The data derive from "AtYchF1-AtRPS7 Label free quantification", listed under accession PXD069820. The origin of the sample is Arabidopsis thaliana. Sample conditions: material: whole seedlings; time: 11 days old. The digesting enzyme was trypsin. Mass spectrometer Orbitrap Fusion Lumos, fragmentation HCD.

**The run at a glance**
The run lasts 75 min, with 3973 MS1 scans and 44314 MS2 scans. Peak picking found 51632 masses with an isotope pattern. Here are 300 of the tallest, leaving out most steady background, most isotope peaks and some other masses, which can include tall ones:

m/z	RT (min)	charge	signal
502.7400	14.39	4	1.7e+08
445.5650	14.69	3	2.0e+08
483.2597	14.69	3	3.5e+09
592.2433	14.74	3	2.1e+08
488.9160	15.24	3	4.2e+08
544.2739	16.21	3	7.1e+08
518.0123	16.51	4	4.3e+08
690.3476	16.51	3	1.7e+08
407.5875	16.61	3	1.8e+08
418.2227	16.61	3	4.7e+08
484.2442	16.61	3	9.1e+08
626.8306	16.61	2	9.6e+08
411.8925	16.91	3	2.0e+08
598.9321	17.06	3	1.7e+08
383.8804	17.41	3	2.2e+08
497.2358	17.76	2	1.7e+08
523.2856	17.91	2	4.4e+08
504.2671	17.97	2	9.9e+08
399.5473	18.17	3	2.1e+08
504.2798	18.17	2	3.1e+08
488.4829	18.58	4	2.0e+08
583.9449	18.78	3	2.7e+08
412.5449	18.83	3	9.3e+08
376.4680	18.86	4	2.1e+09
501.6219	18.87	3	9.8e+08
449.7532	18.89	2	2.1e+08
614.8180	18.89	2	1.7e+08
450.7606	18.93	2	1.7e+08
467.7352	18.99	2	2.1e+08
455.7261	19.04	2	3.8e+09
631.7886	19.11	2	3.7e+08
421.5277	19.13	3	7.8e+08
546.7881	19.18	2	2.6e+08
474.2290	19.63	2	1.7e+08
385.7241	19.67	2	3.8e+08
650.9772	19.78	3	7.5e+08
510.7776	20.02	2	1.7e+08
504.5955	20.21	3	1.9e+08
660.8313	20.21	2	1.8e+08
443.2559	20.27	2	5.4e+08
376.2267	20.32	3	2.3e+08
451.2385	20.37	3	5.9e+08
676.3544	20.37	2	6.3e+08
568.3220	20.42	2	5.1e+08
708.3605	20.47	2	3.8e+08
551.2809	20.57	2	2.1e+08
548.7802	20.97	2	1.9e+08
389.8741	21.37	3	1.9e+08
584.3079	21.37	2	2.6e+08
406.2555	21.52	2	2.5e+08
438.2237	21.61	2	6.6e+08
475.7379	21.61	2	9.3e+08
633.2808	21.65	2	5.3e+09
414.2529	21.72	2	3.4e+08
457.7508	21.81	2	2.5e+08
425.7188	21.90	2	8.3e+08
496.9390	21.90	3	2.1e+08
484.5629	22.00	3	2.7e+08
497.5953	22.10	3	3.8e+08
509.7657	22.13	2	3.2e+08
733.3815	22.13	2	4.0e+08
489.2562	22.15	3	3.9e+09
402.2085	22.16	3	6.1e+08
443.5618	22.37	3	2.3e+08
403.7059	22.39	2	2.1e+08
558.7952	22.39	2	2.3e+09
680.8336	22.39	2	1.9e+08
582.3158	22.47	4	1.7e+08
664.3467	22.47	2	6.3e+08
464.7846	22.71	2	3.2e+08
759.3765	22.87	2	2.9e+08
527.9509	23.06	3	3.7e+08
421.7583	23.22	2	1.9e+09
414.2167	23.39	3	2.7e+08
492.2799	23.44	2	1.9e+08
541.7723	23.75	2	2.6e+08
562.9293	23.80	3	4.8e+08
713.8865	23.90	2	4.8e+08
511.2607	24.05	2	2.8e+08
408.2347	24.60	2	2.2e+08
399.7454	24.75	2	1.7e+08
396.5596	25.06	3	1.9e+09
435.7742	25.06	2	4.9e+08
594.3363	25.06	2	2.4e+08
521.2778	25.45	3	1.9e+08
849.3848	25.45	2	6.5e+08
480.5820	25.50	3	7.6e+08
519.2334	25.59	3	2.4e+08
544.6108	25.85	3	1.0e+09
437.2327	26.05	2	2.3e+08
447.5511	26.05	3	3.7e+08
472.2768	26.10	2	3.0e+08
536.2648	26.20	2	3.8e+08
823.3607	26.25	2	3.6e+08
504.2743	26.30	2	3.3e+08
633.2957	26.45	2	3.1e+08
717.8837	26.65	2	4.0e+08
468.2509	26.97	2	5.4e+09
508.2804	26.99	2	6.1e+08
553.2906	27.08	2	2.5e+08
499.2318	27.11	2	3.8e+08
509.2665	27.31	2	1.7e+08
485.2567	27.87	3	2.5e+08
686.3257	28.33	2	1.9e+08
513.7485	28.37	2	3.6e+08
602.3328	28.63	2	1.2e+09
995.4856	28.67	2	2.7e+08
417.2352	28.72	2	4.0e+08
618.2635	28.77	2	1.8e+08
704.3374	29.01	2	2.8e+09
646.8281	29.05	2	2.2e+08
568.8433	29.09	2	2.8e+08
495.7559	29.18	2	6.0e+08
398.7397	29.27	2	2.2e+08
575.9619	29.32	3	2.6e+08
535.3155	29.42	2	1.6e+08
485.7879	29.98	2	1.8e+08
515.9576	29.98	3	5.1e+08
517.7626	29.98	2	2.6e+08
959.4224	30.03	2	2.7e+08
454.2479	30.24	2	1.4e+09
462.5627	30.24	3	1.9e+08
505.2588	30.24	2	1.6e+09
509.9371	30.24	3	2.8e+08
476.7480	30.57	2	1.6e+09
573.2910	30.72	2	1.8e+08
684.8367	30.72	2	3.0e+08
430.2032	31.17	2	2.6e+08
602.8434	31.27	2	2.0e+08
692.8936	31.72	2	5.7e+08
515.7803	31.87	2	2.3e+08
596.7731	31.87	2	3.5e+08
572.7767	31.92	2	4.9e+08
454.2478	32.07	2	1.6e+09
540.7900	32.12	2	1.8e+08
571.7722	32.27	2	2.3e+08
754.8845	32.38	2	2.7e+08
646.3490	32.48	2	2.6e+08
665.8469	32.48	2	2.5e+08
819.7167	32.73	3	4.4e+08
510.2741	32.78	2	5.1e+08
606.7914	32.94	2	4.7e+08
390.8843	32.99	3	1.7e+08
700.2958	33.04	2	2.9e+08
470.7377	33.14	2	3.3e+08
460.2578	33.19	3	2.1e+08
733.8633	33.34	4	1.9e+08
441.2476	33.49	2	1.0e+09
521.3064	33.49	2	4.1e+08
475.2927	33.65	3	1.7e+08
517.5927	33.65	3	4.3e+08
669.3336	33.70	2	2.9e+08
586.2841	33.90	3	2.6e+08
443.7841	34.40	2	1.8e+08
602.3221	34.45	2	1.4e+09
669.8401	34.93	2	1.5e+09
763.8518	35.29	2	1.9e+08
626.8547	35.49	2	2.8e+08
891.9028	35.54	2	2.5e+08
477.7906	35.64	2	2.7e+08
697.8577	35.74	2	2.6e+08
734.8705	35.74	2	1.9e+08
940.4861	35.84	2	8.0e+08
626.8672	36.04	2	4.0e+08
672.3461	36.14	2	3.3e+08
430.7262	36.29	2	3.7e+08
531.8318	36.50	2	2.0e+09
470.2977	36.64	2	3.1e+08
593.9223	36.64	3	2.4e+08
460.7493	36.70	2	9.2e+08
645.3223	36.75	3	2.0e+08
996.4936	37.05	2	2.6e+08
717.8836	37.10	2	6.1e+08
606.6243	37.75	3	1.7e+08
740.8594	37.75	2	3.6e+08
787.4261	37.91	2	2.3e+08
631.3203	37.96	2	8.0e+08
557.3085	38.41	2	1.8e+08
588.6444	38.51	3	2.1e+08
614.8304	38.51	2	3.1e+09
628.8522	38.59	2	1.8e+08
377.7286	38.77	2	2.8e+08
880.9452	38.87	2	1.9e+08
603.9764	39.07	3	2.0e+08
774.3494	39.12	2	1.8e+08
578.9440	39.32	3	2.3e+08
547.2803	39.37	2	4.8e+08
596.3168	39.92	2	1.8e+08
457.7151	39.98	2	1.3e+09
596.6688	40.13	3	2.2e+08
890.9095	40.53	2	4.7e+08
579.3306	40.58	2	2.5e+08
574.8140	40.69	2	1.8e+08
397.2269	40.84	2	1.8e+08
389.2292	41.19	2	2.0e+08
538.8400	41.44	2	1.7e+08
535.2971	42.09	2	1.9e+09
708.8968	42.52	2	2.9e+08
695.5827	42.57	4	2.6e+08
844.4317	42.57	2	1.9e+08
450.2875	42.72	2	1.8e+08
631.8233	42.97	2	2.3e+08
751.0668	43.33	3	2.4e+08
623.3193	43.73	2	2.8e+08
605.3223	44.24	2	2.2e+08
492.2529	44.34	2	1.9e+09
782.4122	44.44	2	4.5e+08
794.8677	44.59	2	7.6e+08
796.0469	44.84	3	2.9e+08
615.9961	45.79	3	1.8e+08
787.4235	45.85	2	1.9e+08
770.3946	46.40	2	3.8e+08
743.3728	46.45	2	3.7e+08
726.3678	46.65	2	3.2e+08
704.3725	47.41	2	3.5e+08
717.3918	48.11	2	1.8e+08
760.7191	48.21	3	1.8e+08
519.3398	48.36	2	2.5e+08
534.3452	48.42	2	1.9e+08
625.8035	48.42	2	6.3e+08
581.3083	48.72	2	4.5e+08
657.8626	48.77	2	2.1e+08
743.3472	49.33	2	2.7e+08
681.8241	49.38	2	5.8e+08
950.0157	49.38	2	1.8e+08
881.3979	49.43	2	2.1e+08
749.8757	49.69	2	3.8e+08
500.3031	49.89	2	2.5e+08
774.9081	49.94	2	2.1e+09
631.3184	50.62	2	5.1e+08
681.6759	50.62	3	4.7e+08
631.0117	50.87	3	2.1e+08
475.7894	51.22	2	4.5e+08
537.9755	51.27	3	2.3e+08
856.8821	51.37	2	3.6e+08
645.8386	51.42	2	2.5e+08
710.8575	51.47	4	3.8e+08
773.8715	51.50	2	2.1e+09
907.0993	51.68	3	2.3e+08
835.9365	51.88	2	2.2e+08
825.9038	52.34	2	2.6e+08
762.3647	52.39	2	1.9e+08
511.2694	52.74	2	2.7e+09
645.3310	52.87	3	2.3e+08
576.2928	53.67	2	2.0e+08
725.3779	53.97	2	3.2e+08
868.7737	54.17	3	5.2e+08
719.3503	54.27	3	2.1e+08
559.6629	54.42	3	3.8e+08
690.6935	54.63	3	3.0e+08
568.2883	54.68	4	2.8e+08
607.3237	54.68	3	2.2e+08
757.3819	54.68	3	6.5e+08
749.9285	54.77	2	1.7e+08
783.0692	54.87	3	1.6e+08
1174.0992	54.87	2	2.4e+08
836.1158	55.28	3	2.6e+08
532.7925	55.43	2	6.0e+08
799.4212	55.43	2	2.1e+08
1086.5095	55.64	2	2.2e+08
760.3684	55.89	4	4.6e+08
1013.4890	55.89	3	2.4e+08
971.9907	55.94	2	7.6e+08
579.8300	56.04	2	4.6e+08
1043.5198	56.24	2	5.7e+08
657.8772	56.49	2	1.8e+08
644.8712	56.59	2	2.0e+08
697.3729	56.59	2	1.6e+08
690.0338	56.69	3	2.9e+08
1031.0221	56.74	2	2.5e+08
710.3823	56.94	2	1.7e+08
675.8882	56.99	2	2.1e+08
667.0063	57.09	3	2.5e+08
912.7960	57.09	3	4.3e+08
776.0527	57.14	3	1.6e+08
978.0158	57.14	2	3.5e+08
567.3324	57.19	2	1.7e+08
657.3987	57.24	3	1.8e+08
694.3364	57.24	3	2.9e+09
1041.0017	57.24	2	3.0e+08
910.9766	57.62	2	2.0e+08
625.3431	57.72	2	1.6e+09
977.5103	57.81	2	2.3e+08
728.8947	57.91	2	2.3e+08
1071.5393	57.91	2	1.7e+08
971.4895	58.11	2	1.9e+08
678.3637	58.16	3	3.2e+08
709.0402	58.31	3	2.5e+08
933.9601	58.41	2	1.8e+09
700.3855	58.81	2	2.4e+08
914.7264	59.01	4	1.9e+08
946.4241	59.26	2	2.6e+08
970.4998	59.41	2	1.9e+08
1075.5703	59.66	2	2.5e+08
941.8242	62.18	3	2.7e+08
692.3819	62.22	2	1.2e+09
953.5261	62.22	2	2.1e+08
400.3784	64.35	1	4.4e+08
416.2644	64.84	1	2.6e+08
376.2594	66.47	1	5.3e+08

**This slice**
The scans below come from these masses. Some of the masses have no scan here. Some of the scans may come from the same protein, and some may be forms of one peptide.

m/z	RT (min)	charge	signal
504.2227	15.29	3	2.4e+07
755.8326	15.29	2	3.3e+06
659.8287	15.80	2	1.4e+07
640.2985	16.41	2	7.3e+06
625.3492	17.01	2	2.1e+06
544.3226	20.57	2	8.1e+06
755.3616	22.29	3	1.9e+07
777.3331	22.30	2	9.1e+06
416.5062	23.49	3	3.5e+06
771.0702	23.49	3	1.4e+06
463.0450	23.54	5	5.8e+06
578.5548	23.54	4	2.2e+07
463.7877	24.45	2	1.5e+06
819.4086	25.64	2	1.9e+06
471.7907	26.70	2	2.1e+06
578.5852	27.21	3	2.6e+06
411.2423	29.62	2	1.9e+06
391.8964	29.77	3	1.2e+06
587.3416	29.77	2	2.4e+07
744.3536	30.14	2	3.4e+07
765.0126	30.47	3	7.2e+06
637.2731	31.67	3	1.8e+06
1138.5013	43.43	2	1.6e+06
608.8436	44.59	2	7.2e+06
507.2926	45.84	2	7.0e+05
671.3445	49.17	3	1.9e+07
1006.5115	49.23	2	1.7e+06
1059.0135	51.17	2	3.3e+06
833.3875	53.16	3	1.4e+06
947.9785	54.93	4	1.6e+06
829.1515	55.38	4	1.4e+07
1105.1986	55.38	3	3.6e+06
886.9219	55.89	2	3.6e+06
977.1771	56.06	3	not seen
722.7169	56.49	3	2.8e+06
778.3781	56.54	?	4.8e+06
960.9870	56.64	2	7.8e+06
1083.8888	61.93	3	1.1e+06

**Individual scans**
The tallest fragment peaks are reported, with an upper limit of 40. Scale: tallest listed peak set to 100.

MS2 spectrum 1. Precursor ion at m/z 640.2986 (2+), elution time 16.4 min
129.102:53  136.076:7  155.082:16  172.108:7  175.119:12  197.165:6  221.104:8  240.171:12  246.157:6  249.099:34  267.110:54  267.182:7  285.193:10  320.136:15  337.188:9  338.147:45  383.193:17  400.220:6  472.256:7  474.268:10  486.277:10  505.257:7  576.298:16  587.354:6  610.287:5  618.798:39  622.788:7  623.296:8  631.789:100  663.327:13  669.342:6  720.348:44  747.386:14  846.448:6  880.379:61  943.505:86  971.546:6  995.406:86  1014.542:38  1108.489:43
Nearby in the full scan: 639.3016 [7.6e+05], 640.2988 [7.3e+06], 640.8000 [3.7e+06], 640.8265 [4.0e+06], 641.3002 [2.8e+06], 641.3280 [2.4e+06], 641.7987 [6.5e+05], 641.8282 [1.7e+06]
Ranked matches:
#1 [+43.0058]-KIDC[+57.0215]GSAC[+57.0215]VAR [high]
Protein: Gibberellin-regulated protein 1 (GASA1, P46689)
Identified fragments: 631.789 prec-NH3^2; 995.406 y9; 880.379 y8; 720.348 y7; 1108.489 y10; 383.193 b3-NH3; 576.298 y5; 663.327 y6; 175.119 y1; 285.193 b2; 505.257 y4; 172.108 b1; 267.182 b2-H2O; 246.157 y2; 400.220 b3

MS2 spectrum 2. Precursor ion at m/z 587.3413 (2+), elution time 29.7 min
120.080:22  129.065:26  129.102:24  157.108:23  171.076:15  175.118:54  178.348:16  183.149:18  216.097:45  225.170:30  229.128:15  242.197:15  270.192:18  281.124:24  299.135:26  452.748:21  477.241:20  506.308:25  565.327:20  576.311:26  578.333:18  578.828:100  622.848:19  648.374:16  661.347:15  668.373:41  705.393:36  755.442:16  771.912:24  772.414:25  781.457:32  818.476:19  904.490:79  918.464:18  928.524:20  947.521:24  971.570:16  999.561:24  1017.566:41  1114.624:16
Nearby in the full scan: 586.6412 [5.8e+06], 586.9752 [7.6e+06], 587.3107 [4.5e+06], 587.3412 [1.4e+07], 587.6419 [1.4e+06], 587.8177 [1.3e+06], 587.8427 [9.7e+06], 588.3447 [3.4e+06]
Ranked matches:
#1 RIPTAELFAR [very high]
Protein: Probable mitochondrial-processing peptidase subunit beta, mitochondrial (MPPbeta, Q42290)
Identified fragments: 578.828 prec-NH3^2; 904.490 y8; 175.118 y1; 1017.566 y9; 668.373 b6; 781.457 b7; 506.308 y4; 999.561 b9; 157.108 y1-H2O; 120.080 imm F; 452.748 y8^2; 928.524 b8; 578.333 prec-H2O^2; 270.192 b2; 971.570 a9; 229.128 y2-NH3; 242.197 a2
Probably mixed in: TNPSNPSIELGPEFKK (3+), giving 216.097 b2; 648.374 y5; 705.393 y6; 818.476 y7; 947.521 y8

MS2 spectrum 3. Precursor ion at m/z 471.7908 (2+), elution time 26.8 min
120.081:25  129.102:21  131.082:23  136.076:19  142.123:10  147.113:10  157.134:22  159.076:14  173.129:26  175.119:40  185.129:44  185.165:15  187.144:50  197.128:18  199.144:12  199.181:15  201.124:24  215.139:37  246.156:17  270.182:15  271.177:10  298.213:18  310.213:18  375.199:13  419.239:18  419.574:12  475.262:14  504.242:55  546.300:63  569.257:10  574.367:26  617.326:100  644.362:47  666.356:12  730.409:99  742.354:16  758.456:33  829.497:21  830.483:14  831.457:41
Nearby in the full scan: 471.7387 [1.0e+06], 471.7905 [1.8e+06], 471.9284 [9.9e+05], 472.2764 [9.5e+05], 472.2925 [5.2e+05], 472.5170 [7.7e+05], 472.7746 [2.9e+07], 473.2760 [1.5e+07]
Ranked matches:
#1 IALVASVNR [very high]
Protein: Tagatose-6-phosphate ketose/aldose isomerase, putative (Mog1/PsbP/DUF1795-like photosystem II reaction center PsbP family protein) (At5g27390, A0A1P8BEU1)
Identified fragments: 546.300 y5; 185.129 b2; 175.119 y1; 758.456 y7; 157.134 a2; 829.497 y8; 298.213 b3; 475.262 y4
Probably mixed in: LTIIEEAR (2+), giving 215.139 b2; 246.156 y2; 375.199 y3; 504.242 y4; 617.326 y5; 730.409 y6; 831.457 y7

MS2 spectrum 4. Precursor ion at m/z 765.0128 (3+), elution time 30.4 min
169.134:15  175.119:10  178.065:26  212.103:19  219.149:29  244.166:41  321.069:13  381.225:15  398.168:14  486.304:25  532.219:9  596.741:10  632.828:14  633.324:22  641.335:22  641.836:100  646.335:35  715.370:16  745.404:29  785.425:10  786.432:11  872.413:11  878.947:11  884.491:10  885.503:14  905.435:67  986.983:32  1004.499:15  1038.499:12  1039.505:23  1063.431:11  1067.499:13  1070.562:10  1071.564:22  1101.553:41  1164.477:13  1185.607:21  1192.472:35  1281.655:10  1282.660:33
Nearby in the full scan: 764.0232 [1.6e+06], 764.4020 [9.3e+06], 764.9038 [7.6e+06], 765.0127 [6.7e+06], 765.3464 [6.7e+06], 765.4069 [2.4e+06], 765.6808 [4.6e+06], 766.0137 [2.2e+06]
Ranked matches:
#1 C[+57.0215]C[+57.0215]SELRQEEPVC[+57.0215]VC[+57.0215]PTLR [very high]
Protein: 2S seed storage protein 2 (AT2S2, P15458) (or a close relative)
Identified fragments: 905.435 y7; 1101.553 y9; 1192.472 b9; 646.335 y5; 986.983 y16^2; 745.404 y6; 486.304 y4; 1004.499 y8; 321.069 b2; 1164.477 a9; 878.947 y14^2; 1063.431 b8; 175.119 y1; 596.741 b9^2; 532.219 b8^2

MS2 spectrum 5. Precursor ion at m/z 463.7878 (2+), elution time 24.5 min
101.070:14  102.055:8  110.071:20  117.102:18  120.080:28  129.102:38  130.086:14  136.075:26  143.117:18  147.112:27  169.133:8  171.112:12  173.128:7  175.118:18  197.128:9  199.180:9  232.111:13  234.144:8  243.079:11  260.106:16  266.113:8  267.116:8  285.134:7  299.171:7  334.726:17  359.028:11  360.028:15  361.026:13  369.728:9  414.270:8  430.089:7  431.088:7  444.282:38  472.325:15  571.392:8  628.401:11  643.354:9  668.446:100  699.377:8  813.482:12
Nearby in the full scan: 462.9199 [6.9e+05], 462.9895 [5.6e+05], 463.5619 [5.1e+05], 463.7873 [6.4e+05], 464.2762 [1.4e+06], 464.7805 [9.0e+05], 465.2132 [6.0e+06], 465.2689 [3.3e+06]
Ranked matches:
#1 LGQAIPLSK [very high]
Protein: GDSL esterase/lipase At5g55050 (At5g55050, Q9FIA1)
Identified fragments: 129.102 y1-H2O; 444.282 y4; 147.112 y1; 143.117 a2; 130.086 y1-NH3; 101.070 imm Q; 171.112 b2; 813.482 y8; 628.401 y6; 369.728 y7-H2O^2; 234.144 y2; 299.171 b3

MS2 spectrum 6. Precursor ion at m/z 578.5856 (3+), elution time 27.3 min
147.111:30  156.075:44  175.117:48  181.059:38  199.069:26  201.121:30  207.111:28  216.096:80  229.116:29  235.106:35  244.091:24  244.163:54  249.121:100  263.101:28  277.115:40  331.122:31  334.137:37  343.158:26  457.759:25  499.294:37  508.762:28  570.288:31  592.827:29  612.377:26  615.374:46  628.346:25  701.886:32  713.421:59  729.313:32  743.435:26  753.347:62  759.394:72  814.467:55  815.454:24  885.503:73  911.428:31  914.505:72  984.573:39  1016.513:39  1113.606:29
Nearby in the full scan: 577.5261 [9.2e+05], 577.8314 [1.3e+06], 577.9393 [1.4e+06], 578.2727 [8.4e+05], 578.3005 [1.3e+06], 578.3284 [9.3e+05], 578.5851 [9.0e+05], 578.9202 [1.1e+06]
Ranked matches:
#1 FESDETNGTAHFLEH [low]
Protein: Probable mitochondrial-processing peptidase subunit beta, mitochondrial (MPPbeta, Q42290), if the peptide is right
Identified fragments: 249.121 a2; 156.075 y1; 277.115 b2; 729.313 y13^2; 911.428 y8

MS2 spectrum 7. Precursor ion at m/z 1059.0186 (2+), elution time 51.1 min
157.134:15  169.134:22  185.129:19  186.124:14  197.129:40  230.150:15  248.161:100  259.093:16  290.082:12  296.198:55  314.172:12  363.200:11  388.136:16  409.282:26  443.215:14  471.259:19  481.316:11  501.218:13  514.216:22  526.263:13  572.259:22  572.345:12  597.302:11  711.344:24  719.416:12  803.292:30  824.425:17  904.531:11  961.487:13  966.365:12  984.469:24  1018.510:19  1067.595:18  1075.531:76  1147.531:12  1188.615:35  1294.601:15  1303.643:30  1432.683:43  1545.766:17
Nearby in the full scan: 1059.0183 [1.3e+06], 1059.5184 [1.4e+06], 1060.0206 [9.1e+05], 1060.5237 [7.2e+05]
Ranked matches:
#1 ALEEEIEDIGGHLNAYTSR [high]
Protein: Probable mitochondrial-processing peptidase subunit beta, mitochondrial (MPPbeta, Q42290)
Identified fragments: 1075.531 y10; 1432.683 y13; 1188.615 y11; 1303.643 y12; 711.344 y6; 572.259 b5; 185.129 b2; 1018.510 y9; 1545.766 y14; 824.425 y7; 388.136 internal EEE; 259.093 internal EE; 157.134 a2; 443.215 b4; 501.218 internal LEEE; 526.263 y4; 961.487 y8; 314.172 b3; 363.200 y3; 597.302 y5

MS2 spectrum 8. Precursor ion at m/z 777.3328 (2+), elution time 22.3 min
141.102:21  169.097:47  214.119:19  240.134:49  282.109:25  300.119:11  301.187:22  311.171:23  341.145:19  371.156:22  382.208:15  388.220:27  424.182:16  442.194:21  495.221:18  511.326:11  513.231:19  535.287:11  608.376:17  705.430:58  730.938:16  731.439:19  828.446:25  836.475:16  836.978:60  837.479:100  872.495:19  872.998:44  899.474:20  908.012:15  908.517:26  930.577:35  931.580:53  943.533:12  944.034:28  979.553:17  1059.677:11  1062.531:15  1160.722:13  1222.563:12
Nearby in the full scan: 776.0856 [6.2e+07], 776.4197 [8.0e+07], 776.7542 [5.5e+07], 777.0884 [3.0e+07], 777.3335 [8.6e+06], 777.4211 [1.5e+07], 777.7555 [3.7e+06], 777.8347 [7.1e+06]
Ranked matches: unknown

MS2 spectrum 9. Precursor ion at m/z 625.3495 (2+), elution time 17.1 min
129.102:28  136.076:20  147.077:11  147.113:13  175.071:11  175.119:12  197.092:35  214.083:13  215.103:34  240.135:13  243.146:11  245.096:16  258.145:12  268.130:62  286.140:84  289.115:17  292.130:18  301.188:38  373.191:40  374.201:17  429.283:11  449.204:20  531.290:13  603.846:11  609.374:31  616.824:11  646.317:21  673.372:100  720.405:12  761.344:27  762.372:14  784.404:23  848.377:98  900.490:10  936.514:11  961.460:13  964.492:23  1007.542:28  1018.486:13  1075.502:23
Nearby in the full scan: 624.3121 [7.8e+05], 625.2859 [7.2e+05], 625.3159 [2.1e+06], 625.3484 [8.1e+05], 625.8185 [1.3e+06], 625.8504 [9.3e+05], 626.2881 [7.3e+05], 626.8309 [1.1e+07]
Ranked matches:
#1 VASKYAVELNR [low]
Protein: Transcription factor MYB34 (MYB34, O64399), if the peptide is right
Identified fragments: 136.076 imm Y; 240.135 b3-H2O; 531.290 y4; 175.119 y1; 258.145 b3; 616.824 prec-NH3^2

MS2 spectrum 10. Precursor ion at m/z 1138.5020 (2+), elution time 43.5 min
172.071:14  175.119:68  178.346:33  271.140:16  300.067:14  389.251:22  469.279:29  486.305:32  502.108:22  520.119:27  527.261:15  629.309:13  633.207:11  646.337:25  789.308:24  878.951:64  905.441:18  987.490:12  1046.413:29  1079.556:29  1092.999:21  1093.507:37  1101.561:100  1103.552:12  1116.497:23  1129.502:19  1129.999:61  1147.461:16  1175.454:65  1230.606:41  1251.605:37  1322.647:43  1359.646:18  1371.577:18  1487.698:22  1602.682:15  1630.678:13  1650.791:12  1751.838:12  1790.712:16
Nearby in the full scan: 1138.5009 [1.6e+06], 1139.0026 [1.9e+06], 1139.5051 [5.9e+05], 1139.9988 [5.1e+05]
Relative to scan 4, the neutral mass is about 17.03 Da lighter. The peaks in common include scan 4's y1, y4, y5, y7, y9 and y14^2. Moved by the same mass: that scan's b8 to 1046.413, b9 to 1175.454.
Ranked matches:
#1 C[+39.9949]C[+57.0215]SELRQEEPVC[+57.0215]VC[+57.0215]PTLR [moderate]
Protein: 2S seed storage protein 2 (AT2S2, P15458) (or a close relative), if the peptide is right
Identified fragments: 1101.561 y9; 175.119 y1; 1175.454 b9; 878.951 y14^2; 1129.999 prec-NH3^2; 1230.606 y10; 486.305 y4; 469.279 y4-NH3; 1046.413 b8; 520.119 b4; 646.337 y5; 789.308 b6; 389.251 y3; 1487.698 y12; 502.108 b4-H2O; 1129.502 prec-H2O^2; 1371.577 b11; 905.441 y7; 1359.646 y11; 1147.461 a9; 1790.712 b14; 1602.682 a13; 629.309 y5-NH3; 1630.678 b13; 987.490 y8-NH3; 633.207 b5

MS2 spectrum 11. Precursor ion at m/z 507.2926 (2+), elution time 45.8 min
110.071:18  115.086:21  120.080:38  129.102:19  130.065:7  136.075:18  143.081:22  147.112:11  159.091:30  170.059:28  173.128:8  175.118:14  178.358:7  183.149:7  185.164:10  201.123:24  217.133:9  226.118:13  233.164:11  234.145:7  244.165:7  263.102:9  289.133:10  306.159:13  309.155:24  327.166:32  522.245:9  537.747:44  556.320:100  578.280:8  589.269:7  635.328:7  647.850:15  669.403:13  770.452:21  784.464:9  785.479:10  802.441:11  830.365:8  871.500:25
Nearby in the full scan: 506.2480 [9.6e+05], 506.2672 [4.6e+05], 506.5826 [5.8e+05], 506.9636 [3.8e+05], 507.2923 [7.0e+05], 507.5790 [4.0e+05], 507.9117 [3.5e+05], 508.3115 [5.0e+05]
Ranked matches:
#1 [+43.0058]-VTTLPNGLR [high]
Protein: Probable mitochondrial-processing peptidase subunit beta, mitochondrial (MPPbeta, Q42290)
Identified fragments: 556.320 y5; 327.166 b3-H2O; 871.500 y8; 143.081 b1; 115.086 a1; 770.452 y7; 175.118 y1; 669.403 y6; 226.118 b2-H2O

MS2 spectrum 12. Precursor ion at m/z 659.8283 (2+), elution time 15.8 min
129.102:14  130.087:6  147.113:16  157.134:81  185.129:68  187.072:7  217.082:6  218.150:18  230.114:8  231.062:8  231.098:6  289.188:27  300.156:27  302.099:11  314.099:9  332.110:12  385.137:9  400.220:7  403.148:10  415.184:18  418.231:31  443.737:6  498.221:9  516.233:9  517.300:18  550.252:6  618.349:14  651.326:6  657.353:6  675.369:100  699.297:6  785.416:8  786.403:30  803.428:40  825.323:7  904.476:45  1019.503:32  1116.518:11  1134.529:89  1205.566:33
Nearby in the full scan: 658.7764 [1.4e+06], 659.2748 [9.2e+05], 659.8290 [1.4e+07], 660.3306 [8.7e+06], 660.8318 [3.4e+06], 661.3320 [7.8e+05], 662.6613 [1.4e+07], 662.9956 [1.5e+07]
Ranked matches:
#1 LADDTQGTVEAAK [very high]
Protein: Transaldolase (AN1_LOCUS22108, A0A654G0W2)
Identified fragments: 675.369 y7; 1134.529 y11; 157.134 a2; 185.129 b2; 904.476 y9; 803.428 y8; 1205.566 y12; 1019.503 y10; 418.231 y4; 786.403 y8-NH3; 300.156 b3; 289.188 y3; 517.300 y5; 218.150 y2; 415.184 b4; 147.113 y1; 618.349 y6; 129.102 y1-H2O; 332.110 internal DDT; 302.099 internal ADD; 1116.518 y11-H2O; 403.148 internal ADDT; 498.221 b5-H2O; 314.099 internal DDT-H2O; 516.233 b5; 230.114 internal TQ; 231.062 internal DD; 785.416 y8-H2O; 400.220 y4-H2O; 187.072 internal AD; 217.082 internal DT; 657.353 y7-H2O; 443.737 y9-H2O^2; 130.087 y1-NH3

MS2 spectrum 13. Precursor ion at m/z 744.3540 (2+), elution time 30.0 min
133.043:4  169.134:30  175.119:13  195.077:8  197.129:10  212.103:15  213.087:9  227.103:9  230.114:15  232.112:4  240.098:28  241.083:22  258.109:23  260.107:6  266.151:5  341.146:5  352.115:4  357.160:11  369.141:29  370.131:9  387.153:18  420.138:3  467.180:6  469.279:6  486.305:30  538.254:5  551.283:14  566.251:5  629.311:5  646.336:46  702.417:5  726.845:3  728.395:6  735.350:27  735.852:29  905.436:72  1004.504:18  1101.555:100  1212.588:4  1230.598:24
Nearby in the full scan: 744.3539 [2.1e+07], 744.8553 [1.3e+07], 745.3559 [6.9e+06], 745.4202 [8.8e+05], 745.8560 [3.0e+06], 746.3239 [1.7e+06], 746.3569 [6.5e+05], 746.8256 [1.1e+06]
Relative to scan 4, the neutral mass is about 805.32 Da lighter. The peaks in common include scan 4's y1, y4, y5, y7, y8 and y9. Shifted by that mass: scan 4's b8 to 258.109 (b2 here), b9 to 387.153 (b3 here).
Ranked matches:
#1 QEEPVC[+57.0215]VC[+57.0215]PTLR [very high]
Protein: 2S seed storage protein 2 (AT2S2, P15458) (or a close relative)
Identified fragments: 1101.555 y9; 905.436 y7; 646.336 y5; 486.305 y4; 169.134 internal PV-CO; 735.852 prec-H2O^2 isotope; 369.141 b3-H2O; 240.098 b2-H2O; 735.350 prec-H2O^2; 1230.598 y10; 258.109 b2; 241.083 b2-NH3; 387.153 b3; 1004.504 y8; 230.114 a2; 551.283 y9^2; 175.119 y1; 357.160 internal PVC[+57.0215]; 197.129 internal PV; 227.103 internal EP; 467.180 b4-NH3; 469.279 y4-NH3; 260.107 internal VC[+57.0215]; 566.251 b5-NH3; 629.311 y5-NH3; 232.112 internal VC[+57.0215]-CO; 133.043 imm C(cam); 1212.588 y10-H2O; 420.138 internal C[+57.0215]VC[+57.0215]

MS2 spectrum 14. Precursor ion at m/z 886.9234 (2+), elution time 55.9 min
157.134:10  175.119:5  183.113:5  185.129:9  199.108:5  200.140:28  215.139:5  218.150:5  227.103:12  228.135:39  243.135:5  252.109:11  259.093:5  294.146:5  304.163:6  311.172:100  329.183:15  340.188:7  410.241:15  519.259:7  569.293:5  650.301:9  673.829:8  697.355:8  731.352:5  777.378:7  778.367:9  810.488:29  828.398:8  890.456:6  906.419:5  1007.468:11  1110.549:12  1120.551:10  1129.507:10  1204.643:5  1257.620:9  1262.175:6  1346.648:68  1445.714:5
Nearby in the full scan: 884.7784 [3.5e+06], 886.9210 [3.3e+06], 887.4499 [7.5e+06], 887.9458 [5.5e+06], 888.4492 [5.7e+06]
Ranked matches:
#1 ALEEEIEDIGGHLNAY [low]
Protein: Probable mitochondrial-processing peptidase subunit beta, mitochondrial (MPPbeta, Q42290), if the peptide is right
Identified fragments: 157.134 a2; 185.129 b2; 731.352 y7

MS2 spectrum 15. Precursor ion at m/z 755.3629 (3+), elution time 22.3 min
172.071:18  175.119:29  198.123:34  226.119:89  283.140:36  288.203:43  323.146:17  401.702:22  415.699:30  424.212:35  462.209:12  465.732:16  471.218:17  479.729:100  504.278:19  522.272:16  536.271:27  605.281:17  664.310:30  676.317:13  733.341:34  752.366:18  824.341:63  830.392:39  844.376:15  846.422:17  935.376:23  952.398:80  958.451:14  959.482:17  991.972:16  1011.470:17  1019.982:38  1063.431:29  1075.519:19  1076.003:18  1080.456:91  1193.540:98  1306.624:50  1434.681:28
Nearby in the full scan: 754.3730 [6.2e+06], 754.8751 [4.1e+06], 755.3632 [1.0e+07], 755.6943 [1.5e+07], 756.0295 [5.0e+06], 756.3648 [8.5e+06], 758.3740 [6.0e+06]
Ranked matches:
#1 PQGPQQGHQILQQC[+57.0215]C[+57.0215]SELR [very high]
Protein: 2S seed storage protein 2 (AT2S2, P15458)
Identified fragments: 479.729 b9^2; 1193.540 y9; 1080.456 y8; 226.119 b2; 952.398 y7; 824.341 y6; 1306.624 y10; 288.203 y2; 830.392 b8; 1019.982 y17^2; 283.140 b3; 198.123 a2; 415.699 b8^2; 664.310 y5; 1063.431 y8-NH3; 175.119 y1; 1434.681 y11; 536.271 b10^2; 935.376 y7-NH3; 504.278 y4; 471.218 b9-NH3^2; 1011.470 y17-NH3^2; 323.146 internal QGH; 958.451 b9; 676.317 internal PQQGHQ

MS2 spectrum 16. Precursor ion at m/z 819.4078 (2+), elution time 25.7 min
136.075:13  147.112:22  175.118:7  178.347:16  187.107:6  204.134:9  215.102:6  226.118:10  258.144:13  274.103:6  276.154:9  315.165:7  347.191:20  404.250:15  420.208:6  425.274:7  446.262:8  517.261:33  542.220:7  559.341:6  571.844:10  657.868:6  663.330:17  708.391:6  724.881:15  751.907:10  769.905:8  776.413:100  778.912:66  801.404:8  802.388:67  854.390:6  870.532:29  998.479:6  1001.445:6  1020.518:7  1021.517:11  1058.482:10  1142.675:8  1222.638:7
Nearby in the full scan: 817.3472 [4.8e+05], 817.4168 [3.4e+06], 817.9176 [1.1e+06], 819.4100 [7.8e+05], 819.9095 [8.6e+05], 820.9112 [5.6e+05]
Ranked matches: no reliable match

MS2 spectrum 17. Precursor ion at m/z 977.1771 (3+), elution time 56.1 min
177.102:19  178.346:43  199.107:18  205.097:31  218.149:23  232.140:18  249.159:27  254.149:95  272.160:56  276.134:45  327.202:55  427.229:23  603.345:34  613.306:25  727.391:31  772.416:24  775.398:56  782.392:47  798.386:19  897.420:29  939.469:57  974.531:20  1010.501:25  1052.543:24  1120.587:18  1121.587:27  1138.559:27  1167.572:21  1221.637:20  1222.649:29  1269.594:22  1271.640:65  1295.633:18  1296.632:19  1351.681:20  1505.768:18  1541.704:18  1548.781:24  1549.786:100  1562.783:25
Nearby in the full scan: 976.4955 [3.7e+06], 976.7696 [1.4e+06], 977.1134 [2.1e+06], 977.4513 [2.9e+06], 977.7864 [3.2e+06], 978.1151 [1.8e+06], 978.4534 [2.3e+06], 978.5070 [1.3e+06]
Ranked matches:
#1 YIYDKDIAISAIGPIQDLPDYNKFR picked at isotope +1 [high]
Protein: Probable mitochondrial-processing peptidase subunit beta, mitochondrial (MPPbeta, Q42290)
Identified fragments: 939.469 y7; 727.391 y5; 249.159 a2; 1562.783 y13; 1052.543 y8; 1167.572 y9; 1296.632 y10 isotope; 1295.633 y10; 1505.768 y12

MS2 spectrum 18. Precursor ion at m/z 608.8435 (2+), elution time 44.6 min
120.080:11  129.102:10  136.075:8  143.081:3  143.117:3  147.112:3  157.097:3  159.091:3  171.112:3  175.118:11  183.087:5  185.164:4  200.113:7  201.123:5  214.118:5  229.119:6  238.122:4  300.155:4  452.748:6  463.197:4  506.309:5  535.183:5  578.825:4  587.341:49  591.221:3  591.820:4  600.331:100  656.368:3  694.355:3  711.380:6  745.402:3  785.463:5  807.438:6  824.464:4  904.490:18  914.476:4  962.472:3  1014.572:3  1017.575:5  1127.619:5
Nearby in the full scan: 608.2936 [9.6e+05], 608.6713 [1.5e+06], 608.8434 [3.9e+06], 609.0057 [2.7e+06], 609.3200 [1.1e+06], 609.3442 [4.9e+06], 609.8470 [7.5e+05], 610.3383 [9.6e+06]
Compared with scan 2, the neutral mass is about 43.00 Da heavier. The peaks in common include scan 2's y1, y4, y8, y8^2 and y9. Moved by the same mass: scan 2's b6 to 711.380, b7 to 824.464.
Ranked matches:
#1 [+43.0058]-RIPTAELFAR [high]
Protein: Probable mitochondrial-processing peptidase subunit beta, mitochondrial (MPPbeta, Q42290)
Identified fragments: 600.331 prec-NH3^2; 904.490 y8; 120.080 imm F; 175.118 y1; 200.113 b1; 711.380 b6; 807.438 y7; 452.748 y8^2; 506.309 y4; 1017.575 y9; 824.464 b7; 694.355 b6-NH3

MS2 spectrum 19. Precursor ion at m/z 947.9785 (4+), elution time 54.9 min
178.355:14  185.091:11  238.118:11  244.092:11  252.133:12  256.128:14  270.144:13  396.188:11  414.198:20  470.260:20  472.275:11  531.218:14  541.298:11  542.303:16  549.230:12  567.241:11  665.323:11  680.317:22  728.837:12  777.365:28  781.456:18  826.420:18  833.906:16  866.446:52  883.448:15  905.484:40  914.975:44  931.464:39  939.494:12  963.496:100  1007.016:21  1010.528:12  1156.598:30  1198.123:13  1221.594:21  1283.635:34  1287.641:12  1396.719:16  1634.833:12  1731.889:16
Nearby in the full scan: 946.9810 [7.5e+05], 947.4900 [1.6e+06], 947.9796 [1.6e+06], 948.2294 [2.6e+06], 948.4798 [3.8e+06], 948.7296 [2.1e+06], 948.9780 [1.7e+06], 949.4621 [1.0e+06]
Ranked matches:
#1 SSSFSAIDSVPASASPTALSPPPPHLMPYDHAAEIIK [high]
Protein: Probable mitochondrial-processing peptidase subunit beta, mitochondrial (MPPbeta, Q42290)
Identified fragments: 963.496 y17^2; 866.446 y15^2; 914.975 y16^2; 1156.598 y10; 1007.016 y18^2; 470.260 internal PTALS; 414.198 internal PASAS; 781.456 y7; 1731.889 y15; 256.128 internal PAS; 270.144 internal PTA; 1198.123 y22^2; 1287.641 y11; 549.230 b6-H2O; 252.133 internal PTA-H2O; 1634.833 y14; 244.092 b3-H2O; 567.241 b6; 238.118 internal PAS-H2O; 185.091 internal SP

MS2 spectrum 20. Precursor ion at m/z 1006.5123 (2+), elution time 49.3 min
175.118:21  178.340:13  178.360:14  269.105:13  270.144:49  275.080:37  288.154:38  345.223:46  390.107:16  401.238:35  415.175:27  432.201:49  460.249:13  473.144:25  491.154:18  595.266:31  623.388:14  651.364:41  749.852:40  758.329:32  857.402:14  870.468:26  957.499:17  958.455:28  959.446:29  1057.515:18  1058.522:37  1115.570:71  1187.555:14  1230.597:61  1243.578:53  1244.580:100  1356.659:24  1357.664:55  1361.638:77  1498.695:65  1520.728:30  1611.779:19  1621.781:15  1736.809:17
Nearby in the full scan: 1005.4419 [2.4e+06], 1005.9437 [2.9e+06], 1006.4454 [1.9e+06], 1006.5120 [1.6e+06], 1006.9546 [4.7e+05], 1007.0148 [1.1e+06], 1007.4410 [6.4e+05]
Ranked matches:
#1 SSLLLHMDGTSPIAEDIGR [very high]
Protein: Probable mitochondrial-processing peptidase subunit beta, mitochondrial (MPPbeta, Q42290)
Identified fragments: 1361.638 y13; 1115.570 y11; 1498.695 y14; 1230.597 y12; 270.144 b3-H2O; 345.223 y3; 749.852 y14^2; 288.154 b3; 401.238 b4; 870.468 y8; 175.118 y1; 1611.779 y15; 957.499 y9; 269.105 internal HM; 460.249 y4

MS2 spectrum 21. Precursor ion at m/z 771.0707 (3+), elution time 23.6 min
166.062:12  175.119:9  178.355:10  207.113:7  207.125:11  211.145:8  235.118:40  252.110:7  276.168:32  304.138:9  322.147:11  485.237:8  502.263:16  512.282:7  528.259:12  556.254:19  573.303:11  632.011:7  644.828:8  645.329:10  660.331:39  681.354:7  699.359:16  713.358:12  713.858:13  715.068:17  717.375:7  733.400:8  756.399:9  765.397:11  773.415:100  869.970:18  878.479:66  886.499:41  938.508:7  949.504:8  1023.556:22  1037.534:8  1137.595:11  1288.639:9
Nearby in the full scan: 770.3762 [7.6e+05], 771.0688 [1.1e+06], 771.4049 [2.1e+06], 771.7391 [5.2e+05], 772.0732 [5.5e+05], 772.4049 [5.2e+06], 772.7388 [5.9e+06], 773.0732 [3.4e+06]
Ranked matches:
#1 YASPHPILASHNHILSAPETR [very high]
Protein: Probable mitochondrial-processing peptidase subunit beta, mitochondrial (MPPbeta, Q42290)
Identified fragments: 773.415 y7; 878.479 y16^2; 886.499 y8; 235.118 internal PH; 660.331 y6; 276.168 y2; 1023.556 y9; 556.254 b5; 869.970 b16^2; 502.263 y4; 713.858 b13^2 isotope; 528.259 a5; 713.358 b13^2; 207.125 internal PH-CO; 1137.595 y10; 765.397 prec-NH3^3; 573.303 y5; 645.329 b12^2 isotope; 175.119 y1; 756.399 y7-NH3; 1288.639 b12; 485.237 y4-NH3; 644.828 b12^2; 211.145 internal PI; 1037.534 b10; 938.508 y17-NH3^2; 681.354 y12^2; 252.110 internal HN; 512.282 y9^2; 207.113 a2

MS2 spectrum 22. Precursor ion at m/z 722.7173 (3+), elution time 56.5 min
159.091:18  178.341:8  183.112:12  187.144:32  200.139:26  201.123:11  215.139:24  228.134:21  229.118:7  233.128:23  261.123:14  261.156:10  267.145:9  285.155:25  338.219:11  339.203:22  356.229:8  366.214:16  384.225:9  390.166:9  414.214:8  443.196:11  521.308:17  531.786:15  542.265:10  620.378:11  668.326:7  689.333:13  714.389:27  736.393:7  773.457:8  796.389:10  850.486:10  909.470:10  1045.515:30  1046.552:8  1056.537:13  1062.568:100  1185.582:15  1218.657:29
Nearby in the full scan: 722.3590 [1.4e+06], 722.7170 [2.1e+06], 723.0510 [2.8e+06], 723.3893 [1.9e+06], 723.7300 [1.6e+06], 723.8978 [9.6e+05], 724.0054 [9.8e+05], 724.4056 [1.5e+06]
Ranked matches:
#1 TLVESGKDIESAYWELVVK [low]
Protein: Transaldolase (AN1_LOCUS22108, A0A654G0W2), if the peptide is right
Identified fragments: 187.144 a2; 215.139 b2; 159.091 imm W; 773.457 y6
Probably mixed in: QVGVPDMVVFLNK (2+), giving 228.134 b2; 261.156 y2; 285.155 b3; 384.225 b4; 521.308 y4; 620.378 y5; 850.486 y7; 1062.568 y9; 1218.657 y11

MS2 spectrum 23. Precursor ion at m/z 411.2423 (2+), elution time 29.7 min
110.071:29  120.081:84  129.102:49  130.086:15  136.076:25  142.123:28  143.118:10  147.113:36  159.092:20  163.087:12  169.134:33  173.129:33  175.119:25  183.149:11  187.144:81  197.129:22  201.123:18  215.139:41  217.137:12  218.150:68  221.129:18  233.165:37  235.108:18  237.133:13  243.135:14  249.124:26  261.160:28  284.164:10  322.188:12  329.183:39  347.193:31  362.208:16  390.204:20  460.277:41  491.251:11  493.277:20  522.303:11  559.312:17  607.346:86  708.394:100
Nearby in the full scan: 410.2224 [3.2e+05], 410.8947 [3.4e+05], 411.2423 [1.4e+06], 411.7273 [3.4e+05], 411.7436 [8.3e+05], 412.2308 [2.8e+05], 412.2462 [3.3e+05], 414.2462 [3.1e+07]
Ranked matches:
#1 ITFLEAK [very high]
Protein: Tagatose-6-phosphate ketose/aldose isomerase, putative (Mog1/PsbP/DUF1795-like photosystem II reaction center PsbP family protein) (At5g27390, A0A1P8BEU1)
Identified fragments: 708.394 y6; 607.346 y5; 120.081 imm F; 187.144 a2; 218.150 y2; 129.102 y1-H2O; 215.139 b2; 460.277 y4; 329.183 y3-H2O; 233.165 internal FL-CO; 147.113 y1; 347.193 y3; 261.160 internal FL; 249.124 internal TF; 197.129 b2-H2O; 390.204 internal FLE; 201.123 y2-NH3; 221.129 internal TF-CO; 362.208 b3; 130.086 y1-NH3; 243.135 internal LE; 491.251 internal TFLE

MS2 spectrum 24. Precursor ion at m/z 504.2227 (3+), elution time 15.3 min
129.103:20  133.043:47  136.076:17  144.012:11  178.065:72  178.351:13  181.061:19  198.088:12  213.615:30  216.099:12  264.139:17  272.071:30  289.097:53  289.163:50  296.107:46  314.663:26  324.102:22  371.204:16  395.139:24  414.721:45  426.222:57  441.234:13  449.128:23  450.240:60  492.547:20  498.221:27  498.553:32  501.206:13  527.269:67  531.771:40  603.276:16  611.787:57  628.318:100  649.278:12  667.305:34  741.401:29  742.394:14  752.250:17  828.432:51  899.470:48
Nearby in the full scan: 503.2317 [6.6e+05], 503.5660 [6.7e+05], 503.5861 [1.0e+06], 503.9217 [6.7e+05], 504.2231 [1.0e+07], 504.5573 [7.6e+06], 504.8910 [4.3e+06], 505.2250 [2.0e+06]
Ranked matches:
#1 C[+57.0215]QC[+57.0215]YASLTTHGGR [very high]
Protein: Gibberellin-regulated protein 1 (GASA1, P46689)
Identified fragments: 628.318 y6; 527.269 y5; 450.240 y9^2; 426.222 y4; 611.787 y11^2; 289.097 b2; 828.432 y8; 289.163 y3; 899.470 y9; 133.043 a1; 296.107 internal C[+57.0215]Y-CO; 414.721 y8^2; 531.771 y10^2; 667.305 y12-NH3^2; 498.553 prec-NH3^3; 213.615 y4^2; 272.071 b2-NH3; 741.401 y7; 498.221 prec-H2O^3; 314.663 y6^2; 395.139 internal C[+57.0215]YA; 449.128 b3; 324.102 internal C[+57.0215]Y; 264.139 y5^2; 136.076 imm Y; 752.250 b6-H2O; 371.204 y7^2; 603.276 y11-NH3^2; 441.234 y9-H2O^2

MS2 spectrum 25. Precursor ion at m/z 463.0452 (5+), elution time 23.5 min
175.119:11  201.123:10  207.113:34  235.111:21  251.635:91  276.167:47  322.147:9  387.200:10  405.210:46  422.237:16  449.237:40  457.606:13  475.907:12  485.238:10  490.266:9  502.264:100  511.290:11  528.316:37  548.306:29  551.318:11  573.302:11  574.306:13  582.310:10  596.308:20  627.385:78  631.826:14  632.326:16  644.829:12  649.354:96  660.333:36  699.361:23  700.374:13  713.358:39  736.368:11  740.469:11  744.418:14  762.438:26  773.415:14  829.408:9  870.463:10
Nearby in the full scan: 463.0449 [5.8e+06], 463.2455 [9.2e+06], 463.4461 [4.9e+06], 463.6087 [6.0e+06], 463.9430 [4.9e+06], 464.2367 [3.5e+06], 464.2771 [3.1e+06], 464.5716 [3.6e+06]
Same neutral mass as scan 21, at another charge and at about the same time. Shared peaks include scan 21's b12^2, b13^2, y1, y2, y4, y5, y6 and y7.
Ranked matches:
#1 YASPHPILASHNHILSAPETR [very high]
Protein: Probable mitochondrial-processing peptidase subunit beta, mitochondrial (MPPbeta, Q42290)
Identified fragments: 502.264 y4; 251.635 y4^2; 276.167 y2; 405.210 y3; 713.358 b13^2; 660.333 y6; 207.113 a2; 235.111 b2; 773.415 y7; 475.907 b13^3; 644.829 b12^2; 573.302 y5; 175.119 y1; 387.200 y3-H2O; 201.123 internal LS; 485.238 y4-NH3
Probably mixed in: KSIAQVLTVSSQK (3+), giving 449.237 y4; 528.316 b5; 548.306 y5; 627.385 b6; 649.354 y6; 740.469 b7; 762.438 y7

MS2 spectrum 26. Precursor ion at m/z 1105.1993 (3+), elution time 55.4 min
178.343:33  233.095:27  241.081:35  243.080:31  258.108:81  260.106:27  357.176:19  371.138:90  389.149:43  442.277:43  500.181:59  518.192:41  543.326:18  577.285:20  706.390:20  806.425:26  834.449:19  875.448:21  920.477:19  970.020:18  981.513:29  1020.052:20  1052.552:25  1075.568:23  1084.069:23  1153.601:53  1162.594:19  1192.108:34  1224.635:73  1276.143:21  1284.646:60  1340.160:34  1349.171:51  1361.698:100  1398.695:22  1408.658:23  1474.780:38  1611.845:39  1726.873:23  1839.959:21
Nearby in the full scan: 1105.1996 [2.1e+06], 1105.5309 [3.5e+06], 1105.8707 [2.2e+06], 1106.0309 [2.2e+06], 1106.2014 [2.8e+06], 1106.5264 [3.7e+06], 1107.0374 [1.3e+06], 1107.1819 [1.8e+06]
Ranked matches:
#1 EMQEVEGQTDEVVLDHLHATAFQYTPLGR [very high]
Protein: Probable mitochondrial-processing peptidase subunit beta, mitochondrial (MPPbeta, Q42290)
Identified fragments: 1361.698 y12; 371.138 b3-H2O; 258.108 internal QE; 1224.635 y11; 1284.646 y23^2; 500.181 b4-H2O; 1153.601 y10; 1349.171 y24^2; 389.149 b3; 442.277 y4; 518.192 b4; 1611.845 y14; 1474.780 y13; 1192.108 y21^2; 1340.160 y24-H2O^2; 243.080 b2-H2O; 981.513 y8; 233.095 a2; 260.106 internal MQ; 806.425 y14^2; 1052.552 y9; 1084.069 y19^2; 1075.568 y19-NH3^2; 1726.873 y15; 1398.695 y25^2; 1276.143 y23-NH3^2; 1839.959 y16; 706.390 y6; 357.176 internal QEV; 834.449 y7; 920.477 y16^2; 543.326 y5; 970.020 y17^2

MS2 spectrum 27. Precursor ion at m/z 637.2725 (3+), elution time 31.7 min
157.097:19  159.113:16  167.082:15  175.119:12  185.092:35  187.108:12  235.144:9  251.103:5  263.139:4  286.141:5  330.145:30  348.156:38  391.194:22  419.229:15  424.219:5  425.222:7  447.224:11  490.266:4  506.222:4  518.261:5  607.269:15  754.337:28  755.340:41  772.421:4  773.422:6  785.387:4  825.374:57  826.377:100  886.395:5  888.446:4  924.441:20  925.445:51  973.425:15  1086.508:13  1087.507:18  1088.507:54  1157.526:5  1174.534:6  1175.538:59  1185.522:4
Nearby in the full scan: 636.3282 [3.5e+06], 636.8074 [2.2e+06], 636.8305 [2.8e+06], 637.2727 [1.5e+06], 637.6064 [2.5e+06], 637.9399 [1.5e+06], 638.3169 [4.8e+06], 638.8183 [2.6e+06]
Ranked matches:
#1 VSDEESGEEYGWVHMR [low]
Protein: phosphoglucomutase (alpha-D-glucose-1,6-bisphosphate-dependent) (AT9943_LOCUS5174, A0A7G2E3S3), if the peptide is right
Identified fragments: 159.113 a2; 175.119 y1; 187.108 b2; 785.387 y6

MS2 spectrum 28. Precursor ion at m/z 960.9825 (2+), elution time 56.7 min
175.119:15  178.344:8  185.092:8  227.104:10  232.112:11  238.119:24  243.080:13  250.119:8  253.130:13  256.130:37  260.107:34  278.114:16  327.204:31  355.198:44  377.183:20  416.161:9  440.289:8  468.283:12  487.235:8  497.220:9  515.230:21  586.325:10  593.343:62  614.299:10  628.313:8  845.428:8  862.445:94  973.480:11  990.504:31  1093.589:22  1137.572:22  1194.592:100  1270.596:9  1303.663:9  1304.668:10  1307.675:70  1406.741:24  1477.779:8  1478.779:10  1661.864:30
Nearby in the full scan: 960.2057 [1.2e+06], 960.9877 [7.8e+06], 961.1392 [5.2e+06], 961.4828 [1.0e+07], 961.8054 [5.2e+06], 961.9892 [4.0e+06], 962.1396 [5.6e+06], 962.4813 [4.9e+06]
Ranked matches:
#1 VC[+57.0215]PSAVLGFQPGDAFTVR [very high]
Protein: Beta carbonic anhydrase 5, chloroplastic (BCA5, Q94CE3)
Identified fragments: 1194.592 y11; 862.445 y8; 1307.675 y12; 593.343 y5; 355.198 internal PSAV; 256.130 internal PSA; 260.107 b2; 990.504 y9; 1661.864 y16; 1406.741 y13; 238.119 internal PSA-H2O; 1137.572 y10; 515.230 b5; 175.119 y1; 468.283 internal PSAVL; 973.480 y9-NH3; 232.112 a2; 614.299 b6; 1478.779 y14 isotope; 497.220 b5-H2O; 416.161 internal C[+57.0215]PSA; 1477.779 y14; 185.092 internal PS; 845.428 y8-NH3; 487.235 y9-NH3^2

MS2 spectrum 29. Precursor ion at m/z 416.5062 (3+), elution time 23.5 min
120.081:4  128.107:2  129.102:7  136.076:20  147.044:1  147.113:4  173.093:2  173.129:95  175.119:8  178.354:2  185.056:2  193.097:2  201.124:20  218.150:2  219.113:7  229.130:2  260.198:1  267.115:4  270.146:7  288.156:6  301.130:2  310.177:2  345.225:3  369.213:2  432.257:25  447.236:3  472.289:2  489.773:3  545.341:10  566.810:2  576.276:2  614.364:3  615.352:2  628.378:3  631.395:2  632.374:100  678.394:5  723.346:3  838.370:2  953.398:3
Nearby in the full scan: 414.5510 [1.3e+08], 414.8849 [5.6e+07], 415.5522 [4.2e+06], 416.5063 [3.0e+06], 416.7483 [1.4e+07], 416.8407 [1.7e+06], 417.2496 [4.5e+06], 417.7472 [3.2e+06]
Ranked matches:
#1 YMDDFEHYK [high]
Protein: Beta carbonic anhydrase 5, chloroplastic (BCA5, Q94CE3)
Identified fragments: 136.076 imm Y; 129.102 y1-H2O; 120.081 imm F; 267.115 a2; 147.113 y1; 953.398 y7; 723.346 y5; 447.236 y3; 838.370 y6; 310.177 y2; 576.276 y4

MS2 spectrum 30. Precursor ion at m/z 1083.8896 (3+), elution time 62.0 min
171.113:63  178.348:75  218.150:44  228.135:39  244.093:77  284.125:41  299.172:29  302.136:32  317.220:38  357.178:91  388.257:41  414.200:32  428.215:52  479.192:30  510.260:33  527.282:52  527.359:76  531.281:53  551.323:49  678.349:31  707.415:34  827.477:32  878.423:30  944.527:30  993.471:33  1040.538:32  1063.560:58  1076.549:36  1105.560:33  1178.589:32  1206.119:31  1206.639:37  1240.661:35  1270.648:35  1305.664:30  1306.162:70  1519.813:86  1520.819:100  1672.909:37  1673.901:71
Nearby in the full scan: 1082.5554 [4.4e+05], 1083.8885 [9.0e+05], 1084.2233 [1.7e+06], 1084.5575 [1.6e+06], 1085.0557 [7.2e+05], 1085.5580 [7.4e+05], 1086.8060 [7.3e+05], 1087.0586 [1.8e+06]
Ranked matches:
#1 VAINEIAESIMAFNTNYKDTGLFGVYAVAK [high]
Protein: Probable mitochondrial-processing peptidase subunit beta, mitochondrial (MPPbeta, Q42290)
Identified fragments: 357.178 internal INE; 1306.162 y24^2 isotope; 171.113 b2; 428.215 internal AINE; 527.282 b5; 551.323 y5; 218.150 y2; 388.257 y4; 317.220 y3; 1240.661 y12; 707.415 y7; 510.260 b5-NH3; 1105.560 y20^2; 1305.664 y24^2; 299.172 internal AIN

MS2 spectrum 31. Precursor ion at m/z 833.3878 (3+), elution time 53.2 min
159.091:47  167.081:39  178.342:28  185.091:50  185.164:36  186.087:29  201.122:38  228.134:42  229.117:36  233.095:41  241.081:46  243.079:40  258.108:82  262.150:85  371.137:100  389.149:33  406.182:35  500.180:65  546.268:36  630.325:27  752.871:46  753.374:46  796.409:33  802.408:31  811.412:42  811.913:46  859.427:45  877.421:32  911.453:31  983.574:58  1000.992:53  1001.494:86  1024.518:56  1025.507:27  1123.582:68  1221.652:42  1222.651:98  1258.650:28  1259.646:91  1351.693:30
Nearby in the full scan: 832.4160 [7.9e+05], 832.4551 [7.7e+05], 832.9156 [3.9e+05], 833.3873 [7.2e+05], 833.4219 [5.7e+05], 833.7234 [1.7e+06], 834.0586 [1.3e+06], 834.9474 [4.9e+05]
Compared with scan 26, this peptide measures about 815.43 Da lighter. Shared peaks include scan 26's b3. Moved by the same mass: that scan's y12 to 546.268 (y5 here), y14 to 796.409 (y7 here), y15 to 911.453 (y8 here), y16 to 1024.518 (y9 here).
Ranked matches:
#1 EMQEVEGQTDEVVLDHLHATAF [high]
Protein: Probable mitochondrial-processing peptidase subunit beta, mitochondrial (MPPbeta, Q42290)
Identified fragments: 371.137 b3-H2O; 1222.651 y11; 1123.582 y10; 500.180 b4-H2O; 1024.518 y9; 233.095 a2; 243.079 b2-H2O; 546.268 y5; 796.409 y7; 389.149 b3; 911.453 y8; 1351.693 y12

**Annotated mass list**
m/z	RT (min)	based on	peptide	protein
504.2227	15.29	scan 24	C[+57.0215]QC[+57.0215]YASLTTHGGR	GASA1
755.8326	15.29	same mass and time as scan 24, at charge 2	C[+57.0215]QC[+57.0215]YASLTTHGGR	GASA1
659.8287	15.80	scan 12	LADDTQGTVEAAK	Transaldolase (A0A654G0W2)
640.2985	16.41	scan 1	[+43.0058]-KIDC[+57.0215]GSAC[+57.0215]VAR	GASA1
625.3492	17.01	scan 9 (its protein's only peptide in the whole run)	VASKYAVELNR (only a guess)	MYB34, if the peptide is right (rests on one peptide)
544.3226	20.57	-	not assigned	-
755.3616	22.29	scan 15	PQGPQQGHQILQQC[+57.0215]C[+57.0215]SELR	AT2S2
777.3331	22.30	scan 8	not assigned	-
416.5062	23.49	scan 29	YMDDFEHYK	BCA5
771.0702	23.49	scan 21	YASPHPILASHNHILSAPETR	MPPbeta
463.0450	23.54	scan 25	YASPHPILASHNHILSAPETR	MPPbeta
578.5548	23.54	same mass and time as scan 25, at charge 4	YASPHPILASHNHILSAPETR	MPPbeta
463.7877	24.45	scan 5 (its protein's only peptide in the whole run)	LGQAIPLSK	At5g55050 (rests on one peptide)
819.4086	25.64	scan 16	not assigned	-
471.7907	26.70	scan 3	IALVASVNR	Tagatose-6-phosphate ketose/aldose isomerase, putative (Mog1/PsbP/DUF1795-like photosystem II reaction center PsbP family protein) (A0A1P8BEU1)
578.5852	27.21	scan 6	FESDETNGTAHFLEH (only a guess)	MPPbeta, if the peptide is right
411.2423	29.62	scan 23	ITFLEAK	Tagatose-6-phosphate ketose/aldose isomerase, putative (Mog1/PsbP/DUF1795-like photosystem II reaction center PsbP family protein) (A0A1P8BEU1)
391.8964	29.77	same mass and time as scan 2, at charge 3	RIPTAELFAR	MPPbeta
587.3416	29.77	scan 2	RIPTAELFAR	MPPbeta
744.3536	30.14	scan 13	QEEPVC[+57.0215]VC[+57.0215]PTLR	AT2S2 (or a close relative)
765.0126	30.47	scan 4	C[+57.0215]C[+57.0215]SELRQEEPVC[+57.0215]VC[+57.0215]PTLR	AT2S2 (or a close relative)
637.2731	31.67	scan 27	VSDEESGEEYGWVHMR (uncertain)	phosphoglucomutase (alpha-D-glucose-1,6-bisphosphate-dependent) (A0A7G2E3S3), if the peptide is right
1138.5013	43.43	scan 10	C[+39.9949]C[+57.0215]SELRQEEPVC[+57.0215]VC[+57.0215]PTLR (uncertain)	AT2S2 (or a close relative), if the peptide is right
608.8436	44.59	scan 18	[+43.0058]-RIPTAELFAR	MPPbeta
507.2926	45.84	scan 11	[+43.0058]-VTTLPNGLR	MPPbeta
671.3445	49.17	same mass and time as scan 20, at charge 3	SSLLLHMDGTSPIAEDIGR	MPPbeta
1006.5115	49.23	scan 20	SSLLLHMDGTSPIAEDIGR	MPPbeta
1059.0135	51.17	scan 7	ALEEEIEDIGGHLNAYTSR	MPPbeta
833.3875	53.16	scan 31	EMQEVEGQTDEVVLDHLHATAF	MPPbeta
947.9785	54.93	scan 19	SSSFSAIDSVPASASPTALSPPPPHLMPYDHAAEIIK	MPPbeta
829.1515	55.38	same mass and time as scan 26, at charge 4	EMQEVEGQTDEVVLDHLHATAFQYTPLGR	MPPbeta
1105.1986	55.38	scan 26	EMQEVEGQTDEVVLDHLHATAFQYTPLGR	MPPbeta
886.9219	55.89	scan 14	ALEEEIEDIGGHLNAY (uncertain)	MPPbeta, if the peptide is right
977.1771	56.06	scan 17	YIYDKDIAISAIGPIQDLPDYNKFR picked at isotope +1	MPPbeta
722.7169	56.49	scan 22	TLVESGKDIESAYWELVVK (uncertain)	Transaldolase (A0A654G0W2), if the peptide is right
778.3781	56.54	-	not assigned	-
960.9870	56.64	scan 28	VC[+57.0215]PSAVLGFQPGDAFTVR	BCA5
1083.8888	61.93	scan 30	VAINEIAESIMAFNTNYKDTGLFGVYAVAK	MPPbeta

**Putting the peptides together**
- Scans 1 and 24: 2 peptides of Gibberellin-regulated protein 1 (GASA1, P46689). These scans cover residues 37-47 and 82-94 of its 98 residues.
- Scans 2, 7, 11, 17, 18, 19, 20, 21, 25, 26, 30 and 31: 10 peptides of Probable mitochondrial-processing peptidase subunit beta, mitochondrial (MPPbeta, Q42290). These scans cover residues 26-62, 78-107, 158-176, 221-249, 383-412, 448-466, 474-483 and 499-523 of its 531 residues. Scans 6 and 14 may belong here too.
- Scans 3 and 23: 2 peptides of Tagatose-6-phosphate ketose/aldose isomerase, putative (Mog1/PsbP/DUF1795-like photosystem II reaction center PsbP family protein) (At5g27390, A0A1P8BEU1). These scans cover residues 144-150 and 201-209 of its 272 residues.
- Scans 4, 13 and 15: 3 peptides of 2S seed storage protein 2 (AT2S2, P15458). These scans cover residues 89-119 of its 170 residues. 2 of the peptides could also come from a close relative. Scan 10 may belong here too.
- Scans 28 and 29: 2 peptides of Beta carbonic anhydrase 5, chloroplastic (BCA5, Q94CE3). These scans cover residues 97-105 and 125-142 of its 301 residues.